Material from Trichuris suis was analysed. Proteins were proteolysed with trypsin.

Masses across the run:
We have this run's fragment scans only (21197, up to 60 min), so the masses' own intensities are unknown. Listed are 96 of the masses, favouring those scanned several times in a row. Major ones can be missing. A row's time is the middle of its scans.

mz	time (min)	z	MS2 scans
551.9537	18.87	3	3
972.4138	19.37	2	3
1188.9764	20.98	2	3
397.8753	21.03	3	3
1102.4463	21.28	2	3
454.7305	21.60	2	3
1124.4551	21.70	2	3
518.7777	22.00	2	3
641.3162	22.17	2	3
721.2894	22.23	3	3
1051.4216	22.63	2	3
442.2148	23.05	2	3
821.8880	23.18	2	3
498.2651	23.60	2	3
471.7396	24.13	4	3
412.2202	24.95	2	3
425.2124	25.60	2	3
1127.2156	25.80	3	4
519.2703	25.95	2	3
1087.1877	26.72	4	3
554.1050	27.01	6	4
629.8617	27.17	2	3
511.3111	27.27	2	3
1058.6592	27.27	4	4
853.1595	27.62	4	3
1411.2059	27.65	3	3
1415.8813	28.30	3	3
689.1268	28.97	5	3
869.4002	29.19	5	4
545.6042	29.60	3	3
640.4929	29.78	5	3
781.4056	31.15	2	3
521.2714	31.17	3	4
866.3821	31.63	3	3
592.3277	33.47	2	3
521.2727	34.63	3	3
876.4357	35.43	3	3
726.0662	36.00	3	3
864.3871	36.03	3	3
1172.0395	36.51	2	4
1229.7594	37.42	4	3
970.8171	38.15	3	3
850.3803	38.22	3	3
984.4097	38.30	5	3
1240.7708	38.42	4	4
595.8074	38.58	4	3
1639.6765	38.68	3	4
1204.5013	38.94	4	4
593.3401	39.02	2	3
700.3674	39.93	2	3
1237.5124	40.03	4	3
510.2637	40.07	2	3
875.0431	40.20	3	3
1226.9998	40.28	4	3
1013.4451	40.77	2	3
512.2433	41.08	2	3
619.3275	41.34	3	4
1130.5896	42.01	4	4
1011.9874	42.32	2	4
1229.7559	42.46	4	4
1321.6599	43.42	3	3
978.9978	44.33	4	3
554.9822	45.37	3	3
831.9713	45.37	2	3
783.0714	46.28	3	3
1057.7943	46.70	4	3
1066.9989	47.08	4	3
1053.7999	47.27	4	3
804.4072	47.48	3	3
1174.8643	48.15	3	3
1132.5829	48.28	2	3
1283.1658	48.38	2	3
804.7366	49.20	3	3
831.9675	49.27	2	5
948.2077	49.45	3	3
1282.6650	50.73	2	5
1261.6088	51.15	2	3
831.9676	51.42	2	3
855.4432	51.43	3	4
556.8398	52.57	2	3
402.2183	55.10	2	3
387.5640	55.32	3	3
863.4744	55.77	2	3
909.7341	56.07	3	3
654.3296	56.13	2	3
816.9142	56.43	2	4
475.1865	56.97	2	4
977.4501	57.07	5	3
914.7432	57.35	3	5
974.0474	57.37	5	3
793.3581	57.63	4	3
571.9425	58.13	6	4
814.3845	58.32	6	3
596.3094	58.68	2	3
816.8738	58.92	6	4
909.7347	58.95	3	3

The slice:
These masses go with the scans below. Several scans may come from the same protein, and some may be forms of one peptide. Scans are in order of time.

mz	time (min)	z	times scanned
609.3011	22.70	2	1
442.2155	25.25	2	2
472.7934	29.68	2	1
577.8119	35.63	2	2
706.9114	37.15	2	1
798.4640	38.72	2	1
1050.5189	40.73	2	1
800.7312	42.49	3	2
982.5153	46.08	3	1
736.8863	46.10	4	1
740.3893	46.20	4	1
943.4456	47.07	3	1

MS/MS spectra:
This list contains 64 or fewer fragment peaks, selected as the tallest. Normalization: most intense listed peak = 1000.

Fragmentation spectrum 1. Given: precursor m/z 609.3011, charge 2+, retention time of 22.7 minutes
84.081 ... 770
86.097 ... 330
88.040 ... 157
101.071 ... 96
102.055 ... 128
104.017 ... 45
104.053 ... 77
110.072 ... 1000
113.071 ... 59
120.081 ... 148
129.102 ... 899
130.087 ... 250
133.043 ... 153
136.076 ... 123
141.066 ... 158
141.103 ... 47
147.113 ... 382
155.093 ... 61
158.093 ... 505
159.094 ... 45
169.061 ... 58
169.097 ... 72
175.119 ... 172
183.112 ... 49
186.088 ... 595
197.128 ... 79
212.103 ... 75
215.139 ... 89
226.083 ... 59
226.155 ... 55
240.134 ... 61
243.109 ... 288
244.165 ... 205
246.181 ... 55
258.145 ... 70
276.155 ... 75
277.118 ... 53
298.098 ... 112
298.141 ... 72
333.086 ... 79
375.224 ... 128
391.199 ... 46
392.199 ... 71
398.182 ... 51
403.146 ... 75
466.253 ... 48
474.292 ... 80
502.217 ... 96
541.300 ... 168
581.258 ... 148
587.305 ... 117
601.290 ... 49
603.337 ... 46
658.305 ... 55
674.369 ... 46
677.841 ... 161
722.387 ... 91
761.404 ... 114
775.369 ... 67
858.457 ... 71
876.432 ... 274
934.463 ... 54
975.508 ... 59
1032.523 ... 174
Leading candidate: NAGVDSAQ(deam)VVEK
Est. probability: 99%
Protein: Heat shock protein 60 (M514_07906, A0A085NJ31)
Marked peaks: 84.081 -> imm K-NH3, 88.040 -> imm D, 102.055 -> imm E, 129.102 -> y1-H2O, 130.087 -> y1-NH3, 147.113 -> y1, 158.093 -> a2, 169.061 -> b2-NH3, 186.088 -> b2, 226.083 -> b3-NH3, 243.109 -> b3, 258.145 -> y2-H2O, 276.155 -> y2, 375.224 -> y3, 403.146 -> internal DSAQ(deam), 474.292 -> y4, 603.337 -> y5, 674.369 -> y6, 761.404 -> y7, 876.432 -> y8, 975.508 -> y9, 1032.523 -> y10

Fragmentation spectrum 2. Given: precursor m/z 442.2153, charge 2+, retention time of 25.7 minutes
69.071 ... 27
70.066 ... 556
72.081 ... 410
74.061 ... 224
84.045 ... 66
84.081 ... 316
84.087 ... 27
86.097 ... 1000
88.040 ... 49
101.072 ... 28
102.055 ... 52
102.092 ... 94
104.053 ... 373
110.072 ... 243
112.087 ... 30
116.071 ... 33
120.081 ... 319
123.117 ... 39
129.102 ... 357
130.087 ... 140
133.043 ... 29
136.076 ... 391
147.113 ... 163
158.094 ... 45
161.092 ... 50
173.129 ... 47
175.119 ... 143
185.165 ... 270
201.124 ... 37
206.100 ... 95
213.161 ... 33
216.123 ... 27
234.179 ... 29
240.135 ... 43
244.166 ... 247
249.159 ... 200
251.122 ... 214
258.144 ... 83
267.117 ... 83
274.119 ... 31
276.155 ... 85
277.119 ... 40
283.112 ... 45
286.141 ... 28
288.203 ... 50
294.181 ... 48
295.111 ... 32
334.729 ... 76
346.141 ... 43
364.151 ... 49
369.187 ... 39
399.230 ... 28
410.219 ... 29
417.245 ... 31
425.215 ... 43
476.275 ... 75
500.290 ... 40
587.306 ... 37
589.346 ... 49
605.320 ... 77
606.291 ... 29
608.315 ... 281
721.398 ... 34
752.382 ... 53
Leading candidate: unknown

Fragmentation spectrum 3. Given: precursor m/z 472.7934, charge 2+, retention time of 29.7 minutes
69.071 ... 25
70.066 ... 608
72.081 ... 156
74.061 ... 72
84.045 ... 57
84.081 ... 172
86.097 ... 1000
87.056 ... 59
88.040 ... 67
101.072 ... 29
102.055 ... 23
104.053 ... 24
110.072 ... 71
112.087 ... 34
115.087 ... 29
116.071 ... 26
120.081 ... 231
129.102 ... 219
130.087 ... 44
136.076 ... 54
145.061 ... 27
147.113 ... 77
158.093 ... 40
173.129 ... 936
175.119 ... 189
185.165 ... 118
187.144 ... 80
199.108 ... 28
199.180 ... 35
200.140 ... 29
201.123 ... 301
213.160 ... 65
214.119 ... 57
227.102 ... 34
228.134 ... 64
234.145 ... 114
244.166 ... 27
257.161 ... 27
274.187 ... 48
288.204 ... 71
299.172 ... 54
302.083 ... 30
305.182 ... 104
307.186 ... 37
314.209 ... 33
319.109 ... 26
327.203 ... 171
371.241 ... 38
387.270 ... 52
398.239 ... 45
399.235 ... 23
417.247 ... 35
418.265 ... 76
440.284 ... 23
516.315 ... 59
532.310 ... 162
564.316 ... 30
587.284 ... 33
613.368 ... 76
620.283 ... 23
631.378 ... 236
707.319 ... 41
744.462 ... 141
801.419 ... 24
Leading candidate: SLIVNLASK
Est. probability: 99%
Protein: Galectin (M513_10407, A0A085LUQ0)
Marked peaks: 72.081 -> imm V, 84.081 -> imm K-NH3, 86.097 -> imm L/I, 87.056 -> imm N, 129.102 -> y1-H2O, 130.087 -> y1-NH3, 147.113 -> y1, 173.129 -> a2, 185.165 -> internal IV-CO, 200.140 -> internal NL-CO, 201.123 -> b2, 213.160 -> internal IV, 214.119 -> internal VN, 228.134 -> internal NL, 234.145 -> y2, 299.172 -> internal NLA, 305.182 -> y3, 307.186 -> y6-H2O^2, 314.209 -> b3, 327.203 -> internal IVN, 398.239 -> internal VNLA, 418.265 -> y4, 440.284 -> internal LIVN, 532.310 -> y5, 613.368 -> y6-H2O, 631.378 -> y6, 744.462 -> y7

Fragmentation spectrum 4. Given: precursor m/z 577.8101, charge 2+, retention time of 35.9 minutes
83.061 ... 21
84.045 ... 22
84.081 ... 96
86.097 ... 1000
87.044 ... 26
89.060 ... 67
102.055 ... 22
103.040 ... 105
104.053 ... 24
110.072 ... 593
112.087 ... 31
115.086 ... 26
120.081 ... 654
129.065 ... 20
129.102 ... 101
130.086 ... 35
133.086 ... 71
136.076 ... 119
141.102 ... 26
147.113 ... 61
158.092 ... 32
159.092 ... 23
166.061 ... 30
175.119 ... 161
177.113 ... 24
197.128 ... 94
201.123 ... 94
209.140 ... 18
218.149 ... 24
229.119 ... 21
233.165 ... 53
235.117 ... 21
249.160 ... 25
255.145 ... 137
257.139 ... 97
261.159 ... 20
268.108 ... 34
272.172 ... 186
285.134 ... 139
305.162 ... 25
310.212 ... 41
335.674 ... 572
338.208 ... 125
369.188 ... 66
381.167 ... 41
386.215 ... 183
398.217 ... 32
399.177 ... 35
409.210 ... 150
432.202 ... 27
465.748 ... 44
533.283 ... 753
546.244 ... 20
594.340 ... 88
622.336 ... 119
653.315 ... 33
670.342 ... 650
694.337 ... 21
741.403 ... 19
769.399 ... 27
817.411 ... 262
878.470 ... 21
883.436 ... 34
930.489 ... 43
Leading candidate: (pyro)-QILFHFNPR
Est. probability: 99%
Protein: Galectin (M513_10407, A0A085LUQ0)
Marked peaks: 84.045 -> a1, 86.097 -> imm L/I, 110.072 -> imm H, 112.087 -> imm R-NH3, 120.081 -> imm F, 158.092 -> y1-NH3, 175.119 -> y1, 197.128 -> a2, 233.165 -> internal LF-CO, 255.145 -> y2-NH3, 257.139 -> internal FH-CO, 261.159 -> internal LF, 272.172 -> y2, 285.134 -> internal FH, 310.212 -> a3, 335.674 -> y5^2, 338.208 -> b3, 369.188 -> y3-NH3, 386.215 -> y3, 398.217 -> internal LFH, 399.177 -> internal HFN, 409.210 -> y6^2, 432.202 -> internal FHF, 465.748 -> y7^2, 533.283 -> y4, 546.244 -> internal FHFN, 594.340 -> a5, 622.336 -> b5, 653.315 -> y5-NH3, 670.342 -> y5, 741.403 -> a6, 769.399 -> b6, 817.411 -> y6, 930.489 -> y7

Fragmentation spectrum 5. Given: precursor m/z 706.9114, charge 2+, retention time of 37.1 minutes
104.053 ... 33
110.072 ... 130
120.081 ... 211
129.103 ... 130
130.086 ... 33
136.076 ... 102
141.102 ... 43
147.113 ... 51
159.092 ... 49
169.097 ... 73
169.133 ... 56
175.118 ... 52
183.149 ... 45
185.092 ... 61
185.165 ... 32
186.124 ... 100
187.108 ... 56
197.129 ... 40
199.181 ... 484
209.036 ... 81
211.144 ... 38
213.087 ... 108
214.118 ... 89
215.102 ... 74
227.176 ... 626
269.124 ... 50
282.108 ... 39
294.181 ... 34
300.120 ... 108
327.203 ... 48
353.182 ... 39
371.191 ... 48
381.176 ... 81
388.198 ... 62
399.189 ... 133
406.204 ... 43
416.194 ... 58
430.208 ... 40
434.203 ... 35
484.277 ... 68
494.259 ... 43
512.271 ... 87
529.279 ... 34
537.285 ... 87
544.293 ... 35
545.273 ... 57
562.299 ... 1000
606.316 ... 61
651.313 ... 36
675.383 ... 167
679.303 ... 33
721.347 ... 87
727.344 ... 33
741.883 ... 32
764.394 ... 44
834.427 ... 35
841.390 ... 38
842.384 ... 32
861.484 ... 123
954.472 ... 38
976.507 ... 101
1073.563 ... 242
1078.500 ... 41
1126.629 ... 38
Leading candidate: ILLPDSVIPGNFK
Est. probability: 99%
Protein: Apyrase (M513_06029, A0A085M7B9)
Marked peaks: 120.081 -> imm F, 129.103 -> y1-H2O, 130.086 -> y1-NH3, 147.113 -> y1, 169.097 -> internal SV-H2O, 183.149 -> internal LP-CO, 185.092 -> internal PD-CO, 187.108 -> internal SV, 199.181 -> a2, 211.144 -> internal LP, 213.087 -> internal PD, 227.176 -> b2, 269.124 -> internal PGN, 282.108 -> internal PDS-H2O, 294.181 -> y2, 300.120 -> internal PDS, 399.189 -> internal PDSV, 416.194 -> internal PGNF, 512.271 -> internal PDSVI, 537.285 -> y10^2, 545.273 -> y5-NH3, 562.299 -> y5, 675.383 -> y6, 861.484 -> y8, 976.507 -> y9, 1073.563 -> y10

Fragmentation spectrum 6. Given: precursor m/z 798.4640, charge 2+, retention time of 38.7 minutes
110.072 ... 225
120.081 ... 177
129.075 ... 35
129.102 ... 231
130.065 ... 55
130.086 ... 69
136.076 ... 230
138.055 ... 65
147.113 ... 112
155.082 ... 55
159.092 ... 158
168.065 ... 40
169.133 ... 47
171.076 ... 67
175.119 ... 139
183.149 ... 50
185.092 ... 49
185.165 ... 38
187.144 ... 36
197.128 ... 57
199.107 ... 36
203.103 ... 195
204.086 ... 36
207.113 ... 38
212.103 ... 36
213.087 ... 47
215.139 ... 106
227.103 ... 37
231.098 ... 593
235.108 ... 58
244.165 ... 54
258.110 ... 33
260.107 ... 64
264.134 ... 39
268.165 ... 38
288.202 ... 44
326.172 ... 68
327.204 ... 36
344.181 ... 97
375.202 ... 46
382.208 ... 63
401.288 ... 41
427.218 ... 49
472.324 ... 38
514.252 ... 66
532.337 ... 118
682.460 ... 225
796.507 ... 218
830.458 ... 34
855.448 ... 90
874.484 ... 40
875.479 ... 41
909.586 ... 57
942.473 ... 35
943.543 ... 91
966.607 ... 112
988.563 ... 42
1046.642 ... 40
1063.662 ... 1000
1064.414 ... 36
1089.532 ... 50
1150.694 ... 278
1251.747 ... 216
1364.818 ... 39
Leading candidate: no peptide assigned

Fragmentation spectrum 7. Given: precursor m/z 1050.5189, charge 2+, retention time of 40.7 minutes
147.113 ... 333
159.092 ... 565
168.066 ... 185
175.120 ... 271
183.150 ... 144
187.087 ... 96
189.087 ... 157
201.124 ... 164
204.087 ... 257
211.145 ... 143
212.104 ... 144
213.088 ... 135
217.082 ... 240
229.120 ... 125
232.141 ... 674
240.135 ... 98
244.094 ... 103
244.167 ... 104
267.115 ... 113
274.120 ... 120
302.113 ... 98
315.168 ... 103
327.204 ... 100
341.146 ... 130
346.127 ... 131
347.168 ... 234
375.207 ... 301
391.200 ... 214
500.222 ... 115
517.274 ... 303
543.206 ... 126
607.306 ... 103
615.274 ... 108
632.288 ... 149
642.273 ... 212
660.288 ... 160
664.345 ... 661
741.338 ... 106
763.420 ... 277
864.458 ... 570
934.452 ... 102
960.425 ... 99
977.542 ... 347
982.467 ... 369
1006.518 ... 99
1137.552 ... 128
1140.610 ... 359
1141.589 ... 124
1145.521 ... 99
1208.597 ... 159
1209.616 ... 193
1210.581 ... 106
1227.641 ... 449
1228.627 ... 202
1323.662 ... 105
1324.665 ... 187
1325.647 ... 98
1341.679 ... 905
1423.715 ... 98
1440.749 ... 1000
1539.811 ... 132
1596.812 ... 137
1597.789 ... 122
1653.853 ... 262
Leading candidate: SEETGGVVNSYLTVFGIDGR
Est. probability: 99%
Protein: Apyrase (M513_06029, A0A085M7B9)
Marked peaks: 175.120 -> y1, 189.087 -> a2, 201.124 -> internal TV, 217.082 -> b2, 229.120 -> internal ID, 232.141 -> y2, 315.168 -> internal TGGV, 346.127 -> b3, 347.168 -> y3, 517.274 -> y5, 543.206 -> b6-H2O, 632.288 -> a7, 642.273 -> b7-H2O, 660.288 -> b7, 664.345 -> y6, 741.338 -> b8-H2O, 763.420 -> y7, 864.458 -> y8, 960.425 -> b10, 977.542 -> y9, 1140.610 -> y10, 1209.616 -> y11-H2O, 1227.641 -> y11, 1323.662 -> y12-H2O, 1324.665 -> y12-NH3, 1341.679 -> y12, 1423.715 -> y13-NH3, 1440.749 -> y13, 1539.811 -> y14, 1653.853 -> y16

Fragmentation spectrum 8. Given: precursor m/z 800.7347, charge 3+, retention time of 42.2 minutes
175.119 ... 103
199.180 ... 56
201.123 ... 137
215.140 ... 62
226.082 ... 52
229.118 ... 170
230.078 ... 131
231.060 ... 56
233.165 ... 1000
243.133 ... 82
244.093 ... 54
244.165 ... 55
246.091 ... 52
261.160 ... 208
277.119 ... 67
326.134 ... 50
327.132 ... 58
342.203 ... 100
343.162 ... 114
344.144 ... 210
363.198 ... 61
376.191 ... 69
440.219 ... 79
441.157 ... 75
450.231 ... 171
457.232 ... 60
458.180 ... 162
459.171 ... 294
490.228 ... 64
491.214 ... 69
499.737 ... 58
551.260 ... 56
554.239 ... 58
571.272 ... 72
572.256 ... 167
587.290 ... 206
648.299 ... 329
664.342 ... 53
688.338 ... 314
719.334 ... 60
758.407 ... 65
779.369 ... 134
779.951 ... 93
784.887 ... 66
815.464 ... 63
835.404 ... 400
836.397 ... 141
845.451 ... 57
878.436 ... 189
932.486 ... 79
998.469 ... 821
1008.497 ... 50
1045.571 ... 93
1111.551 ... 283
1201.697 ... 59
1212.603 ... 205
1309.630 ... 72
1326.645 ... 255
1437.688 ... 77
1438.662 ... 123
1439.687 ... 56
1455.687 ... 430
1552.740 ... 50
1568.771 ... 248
Leading candidate: FINDLDIIENTIYFTHSSTR at M+1
Est. probability: 90%
Protein: Strictosidine synthase conserved region domain-containing protein (M513_07435, A0A085NCC8)
Marked peaks: 175.119 -> y1, 201.123 -> internal DL-CO, 215.140 -> internal TI, 226.082 -> internal EN-H2O, 229.118 -> internal DL, 230.078 -> internal ND, 233.165 -> a2, 243.133 -> internal IE, 244.093 -> internal EN, 261.160 -> b2, 342.203 -> internal LDI, 343.162 -> internal IND, 344.144 -> internal DLD, 363.198 -> y3, 450.231 -> y4, 457.232 -> internal DLDI, 490.228 -> b4, 499.737 -> y8^2, 587.290 -> y5, 688.338 -> y6, 719.334 -> y12-H2O^2, 784.887 -> y13^2, 835.404 -> y7, 998.469 -> y8, 1111.551 -> y9, 1212.603 -> y10, 1326.645 -> y11, 1437.688 -> y12-H2O, 1438.662 -> y12-NH3, 1455.687 -> y12, 1568.771 -> y13

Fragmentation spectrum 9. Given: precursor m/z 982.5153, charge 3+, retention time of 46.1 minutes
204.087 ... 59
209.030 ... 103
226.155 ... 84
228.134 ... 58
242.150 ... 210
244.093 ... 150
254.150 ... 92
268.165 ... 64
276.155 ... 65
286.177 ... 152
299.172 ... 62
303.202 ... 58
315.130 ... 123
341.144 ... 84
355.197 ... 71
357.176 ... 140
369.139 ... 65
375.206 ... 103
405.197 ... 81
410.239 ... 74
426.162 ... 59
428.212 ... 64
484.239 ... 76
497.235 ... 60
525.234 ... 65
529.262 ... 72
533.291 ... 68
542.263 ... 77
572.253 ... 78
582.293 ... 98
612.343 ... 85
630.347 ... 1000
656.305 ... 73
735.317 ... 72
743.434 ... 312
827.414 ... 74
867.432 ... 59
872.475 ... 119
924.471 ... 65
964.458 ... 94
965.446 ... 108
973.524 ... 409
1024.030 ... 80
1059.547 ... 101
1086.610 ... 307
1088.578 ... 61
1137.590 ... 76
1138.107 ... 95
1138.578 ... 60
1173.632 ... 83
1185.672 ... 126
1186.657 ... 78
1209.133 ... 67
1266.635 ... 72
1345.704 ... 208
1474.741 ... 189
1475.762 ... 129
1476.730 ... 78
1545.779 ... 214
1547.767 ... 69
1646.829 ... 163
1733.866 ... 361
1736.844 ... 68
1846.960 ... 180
Leading candidate: TALQDAAGVASLLSTAEC(cam)VITELPKEEK at M+1
Est. probability: 99%
Protein: Heat shock protein 60 (M514_07906, A0A085NJ31)
Marked peaks: 226.155 -> internal PK, 228.134 -> internal AGV, 242.150 -> internal LQ, 244.093 -> internal QD, 268.165 -> b3-H2O, 276.155 -> y2, 286.177 -> b3, 299.172 -> internal AAGV, 315.130 -> internal QDA, 355.197 -> internal PKE, 357.176 -> internal LQD, 405.197 -> y3, 428.212 -> internal ALQD, 484.239 -> internal PKEE, 529.262 -> b5, 533.291 -> y4, 582.293 -> b6-H2O, 612.343 -> y5-H2O, 630.347 -> y5, 743.434 -> y6, 827.414 -> b9, 867.432 -> y15^2, 872.475 -> y7, 973.524 -> y8, 1024.030 -> y18^2, 1059.547 -> y19^2, 1086.610 -> y9, 1137.590 -> y21^2, 1185.672 -> y10, 1345.704 -> y11, 1474.741 -> y12, 1545.779 -> y13, 1646.829 -> y14, 1733.866 -> y15, 1846.960 -> y16

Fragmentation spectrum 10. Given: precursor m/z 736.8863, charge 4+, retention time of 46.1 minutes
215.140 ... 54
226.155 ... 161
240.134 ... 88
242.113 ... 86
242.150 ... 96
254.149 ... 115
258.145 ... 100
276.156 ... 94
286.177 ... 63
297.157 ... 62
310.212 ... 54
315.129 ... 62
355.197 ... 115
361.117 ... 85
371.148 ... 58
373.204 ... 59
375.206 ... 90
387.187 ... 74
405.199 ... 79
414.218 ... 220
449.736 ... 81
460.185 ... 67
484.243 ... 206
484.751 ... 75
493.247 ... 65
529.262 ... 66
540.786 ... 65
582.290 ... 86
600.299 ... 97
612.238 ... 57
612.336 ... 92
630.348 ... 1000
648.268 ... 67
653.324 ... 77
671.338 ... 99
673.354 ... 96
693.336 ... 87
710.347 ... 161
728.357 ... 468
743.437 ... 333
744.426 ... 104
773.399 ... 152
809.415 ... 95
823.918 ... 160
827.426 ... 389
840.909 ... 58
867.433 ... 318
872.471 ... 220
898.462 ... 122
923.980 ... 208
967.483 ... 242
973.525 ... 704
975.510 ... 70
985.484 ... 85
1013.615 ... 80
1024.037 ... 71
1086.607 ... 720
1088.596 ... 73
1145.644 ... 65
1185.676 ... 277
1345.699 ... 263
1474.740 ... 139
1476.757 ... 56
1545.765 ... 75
Leading candidate: TALQDAAGVASLLSTAEC(cam)VITELPKEEK
Est. probability: 99%
Protein: Heat shock protein 60 (M514_07906, A0A085NJ31)
Marked peaks: 215.140 -> internal IT, 226.155 -> internal PK, 242.150 -> internal LQ, 258.145 -> y2-H2O, 276.156 -> y2, 286.177 -> b3, 315.129 -> internal QDA, 355.197 -> internal PKE, 361.117 -> internal AEC(cam), 387.187 -> y3-H2O, 405.199 -> y3, 460.185 -> internal AEC(cam)V, 484.243 -> internal PKEE, 529.262 -> b5, 582.290 -> b6-H2O, 600.299 -> b6, 612.336 -> y5-H2O, 630.348 -> y5, 653.324 -> b7-H2O, 671.338 -> b7, 673.354 -> y11^2, 710.347 -> b8-H2O, 728.357 -> b8, 743.437 -> y6, 773.399 -> y13^2, 809.415 -> b9-H2O, 823.918 -> y14^2, 827.426 -> b9, 867.433 -> y15^2, 872.471 -> y7, 898.462 -> b10, 923.980 -> y16^2, 967.483 -> b11-H2O, 973.525 -> y8, 985.484 -> b11, 1024.037 -> y18^2, 1086.607 -> y9, 1185.676 -> y10, 1345.699 -> y11, 1474.740 -> y12, 1545.765 -> y13

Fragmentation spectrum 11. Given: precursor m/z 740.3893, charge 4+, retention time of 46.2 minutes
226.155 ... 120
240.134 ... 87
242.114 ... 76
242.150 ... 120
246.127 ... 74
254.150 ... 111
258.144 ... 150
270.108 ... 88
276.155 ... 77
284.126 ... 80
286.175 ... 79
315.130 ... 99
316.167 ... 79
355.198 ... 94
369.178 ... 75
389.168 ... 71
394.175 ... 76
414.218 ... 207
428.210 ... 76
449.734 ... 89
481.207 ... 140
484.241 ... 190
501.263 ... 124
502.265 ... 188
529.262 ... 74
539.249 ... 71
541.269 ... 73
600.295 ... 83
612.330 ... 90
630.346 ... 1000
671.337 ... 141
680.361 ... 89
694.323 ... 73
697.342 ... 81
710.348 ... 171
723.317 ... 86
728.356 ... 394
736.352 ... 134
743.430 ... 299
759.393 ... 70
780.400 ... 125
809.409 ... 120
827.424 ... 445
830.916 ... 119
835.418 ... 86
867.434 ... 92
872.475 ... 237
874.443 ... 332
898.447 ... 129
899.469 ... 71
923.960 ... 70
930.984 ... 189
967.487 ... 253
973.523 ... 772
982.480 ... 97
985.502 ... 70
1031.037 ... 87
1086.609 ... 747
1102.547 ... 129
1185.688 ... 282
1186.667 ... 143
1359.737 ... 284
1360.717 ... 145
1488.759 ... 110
Compared with scan 10, this peptide measures about 14.01 Da heavier. The peaks in common include that scan's b11, y2, y5, y6, y7, y8, y9 and y10. Moved by the same mass, divided by the ion's charge: scan 10's y11 to 1359.737, y11^2 to 680.361, y12 to 1488.759, y13^2 to 780.400, y14^2 to 830.916.
Leading candidate: TALQDAAGVASLLSTAEC(pam)VITELPKEEK
Est. probability: 90%
Protein: Heat shock protein 60 (M514_07906, A0A085NJ31)
Marked peaks: 226.155 -> internal PK, 242.150 -> internal LQ, 258.144 -> y2-H2O, 276.155 -> y2, 286.175 -> b3, 315.130 -> internal QDA, 355.198 -> internal PKE, 389.168 -> internal STAE, 484.241 -> internal PKEE, 501.263 -> a5, 529.262 -> b5, 600.295 -> b6, 612.330 -> y5-H2O, 630.346 -> y5, 671.337 -> b7, 680.361 -> y11^2, 710.348 -> b8-H2O, 728.356 -> b8, 743.430 -> y6, 780.400 -> y13^2, 809.409 -> b9-H2O, 827.424 -> b9, 830.916 -> y14^2, 872.475 -> y7, 874.443 -> y15^2, 898.447 -> b10, 930.984 -> y16^2, 967.487 -> b11-H2O, 973.523 -> y8, 985.502 -> b11, 1031.037 -> y18^2, 1086.609 -> y9, 1185.688 -> y10, 1359.737 -> y11, 1488.759 -> y12

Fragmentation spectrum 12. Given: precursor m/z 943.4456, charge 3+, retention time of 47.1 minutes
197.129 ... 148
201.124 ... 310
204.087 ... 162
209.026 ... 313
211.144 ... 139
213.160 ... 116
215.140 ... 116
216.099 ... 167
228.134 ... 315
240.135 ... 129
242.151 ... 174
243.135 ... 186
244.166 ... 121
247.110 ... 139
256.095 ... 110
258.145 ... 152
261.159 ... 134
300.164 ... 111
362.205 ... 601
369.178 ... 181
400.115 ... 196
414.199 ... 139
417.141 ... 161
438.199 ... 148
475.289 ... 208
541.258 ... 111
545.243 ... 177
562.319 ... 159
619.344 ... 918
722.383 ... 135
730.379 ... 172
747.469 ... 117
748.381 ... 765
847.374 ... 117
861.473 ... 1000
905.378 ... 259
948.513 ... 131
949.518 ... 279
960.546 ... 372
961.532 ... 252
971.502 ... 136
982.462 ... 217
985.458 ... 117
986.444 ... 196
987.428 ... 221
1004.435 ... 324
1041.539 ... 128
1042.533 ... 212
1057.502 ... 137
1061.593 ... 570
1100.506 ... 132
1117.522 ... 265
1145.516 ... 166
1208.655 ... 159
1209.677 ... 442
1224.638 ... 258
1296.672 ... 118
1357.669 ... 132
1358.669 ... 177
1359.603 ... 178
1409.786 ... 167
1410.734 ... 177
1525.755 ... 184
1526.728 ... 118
Leading candidate: LNADMSSADVLWDDAYTVLEGSISQK
Est. probability: 99%
Protein: Apyrase (M513_06029, A0A085M7B9)
Marked peaks: 201.124 -> internal TV, 213.160 -> internal VL, 215.140 -> internal LE-CO, 216.099 -> internal SQ, 228.134 -> b2, 243.135 -> internal LE, 258.145 -> y2-NH3, 362.205 -> y3, 414.199 -> b4, 417.141 -> internal WDD, 475.289 -> y4, 545.243 -> b5, 562.319 -> y5, 619.344 -> y6, 730.379 -> y7-H2O, 748.381 -> y7, 861.473 -> y8, 905.378 -> b9, 960.546 -> y9, 986.444 -> b10-H2O, 987.428 -> b10-NH3, 1004.435 -> b10, 1061.593 -> y10, 1100.506 -> b11-NH3, 1117.522 -> b11, 1224.638 -> y11, 1410.734 -> y13, 1525.755 -> y14

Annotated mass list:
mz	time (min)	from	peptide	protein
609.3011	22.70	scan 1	NAGVDSAQ(deam)VVEK	Heat shock protein 60 (A0A085NJ31)
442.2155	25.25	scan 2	unlabelled	-
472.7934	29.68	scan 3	SLIVNLASK	Galectin (A0A085LUQ0)
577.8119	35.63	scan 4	(pyro)-QILFHFNPR	Galectin (A0A085LUQ0)
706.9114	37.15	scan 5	ILLPDSVIPGNFK	Apyrase (A0A085M7B9)
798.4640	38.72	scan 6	unlabelled	-
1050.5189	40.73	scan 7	SEETGGVVNSYLTVFGIDGR	Apyrase (A0A085M7B9)
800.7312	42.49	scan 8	FINDLDIIENTIYFTHSSTR at M+1	Strictosidine synthase conserved region domain-containing protein (A0A085NCC8)
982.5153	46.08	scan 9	TALQDAAGVASLLSTAEC(cam)VITELPKEEK at M+1	Heat shock protein 60 (A0A085NJ31)
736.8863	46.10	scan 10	TALQDAAGVASLLSTAEC(cam)VITELPKEEK	Heat shock protein 60 (A0A085NJ31)
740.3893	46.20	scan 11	TALQDAAGVASLLSTAEC(pam)VITELPKEEK	Heat shock protein 60 (A0A085NJ31)
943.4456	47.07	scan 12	LNADMSSADVLWDDAYTVLEGSISQK	Apyrase (A0A085M7B9)

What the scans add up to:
- Scans 1, 9, 10 and 11: 2 peptides of Heat shock protein 60 (M514_07906, A0A085NJ31). These scans cover residues 533-544 and 579-606 of its 620 residues.
- Scans 3 and 4: 2 peptides of Galectin (M513_10407, A0A085LUQ0). These scans cover residues 60-68 and 72-80 of its 165 residues.
- Scans 5, 7 and 12: 3 peptides of Apyrase (M513_06029, A0A085M7B9). These scans cover residues 121-146 and 349-381 of its 388 residues.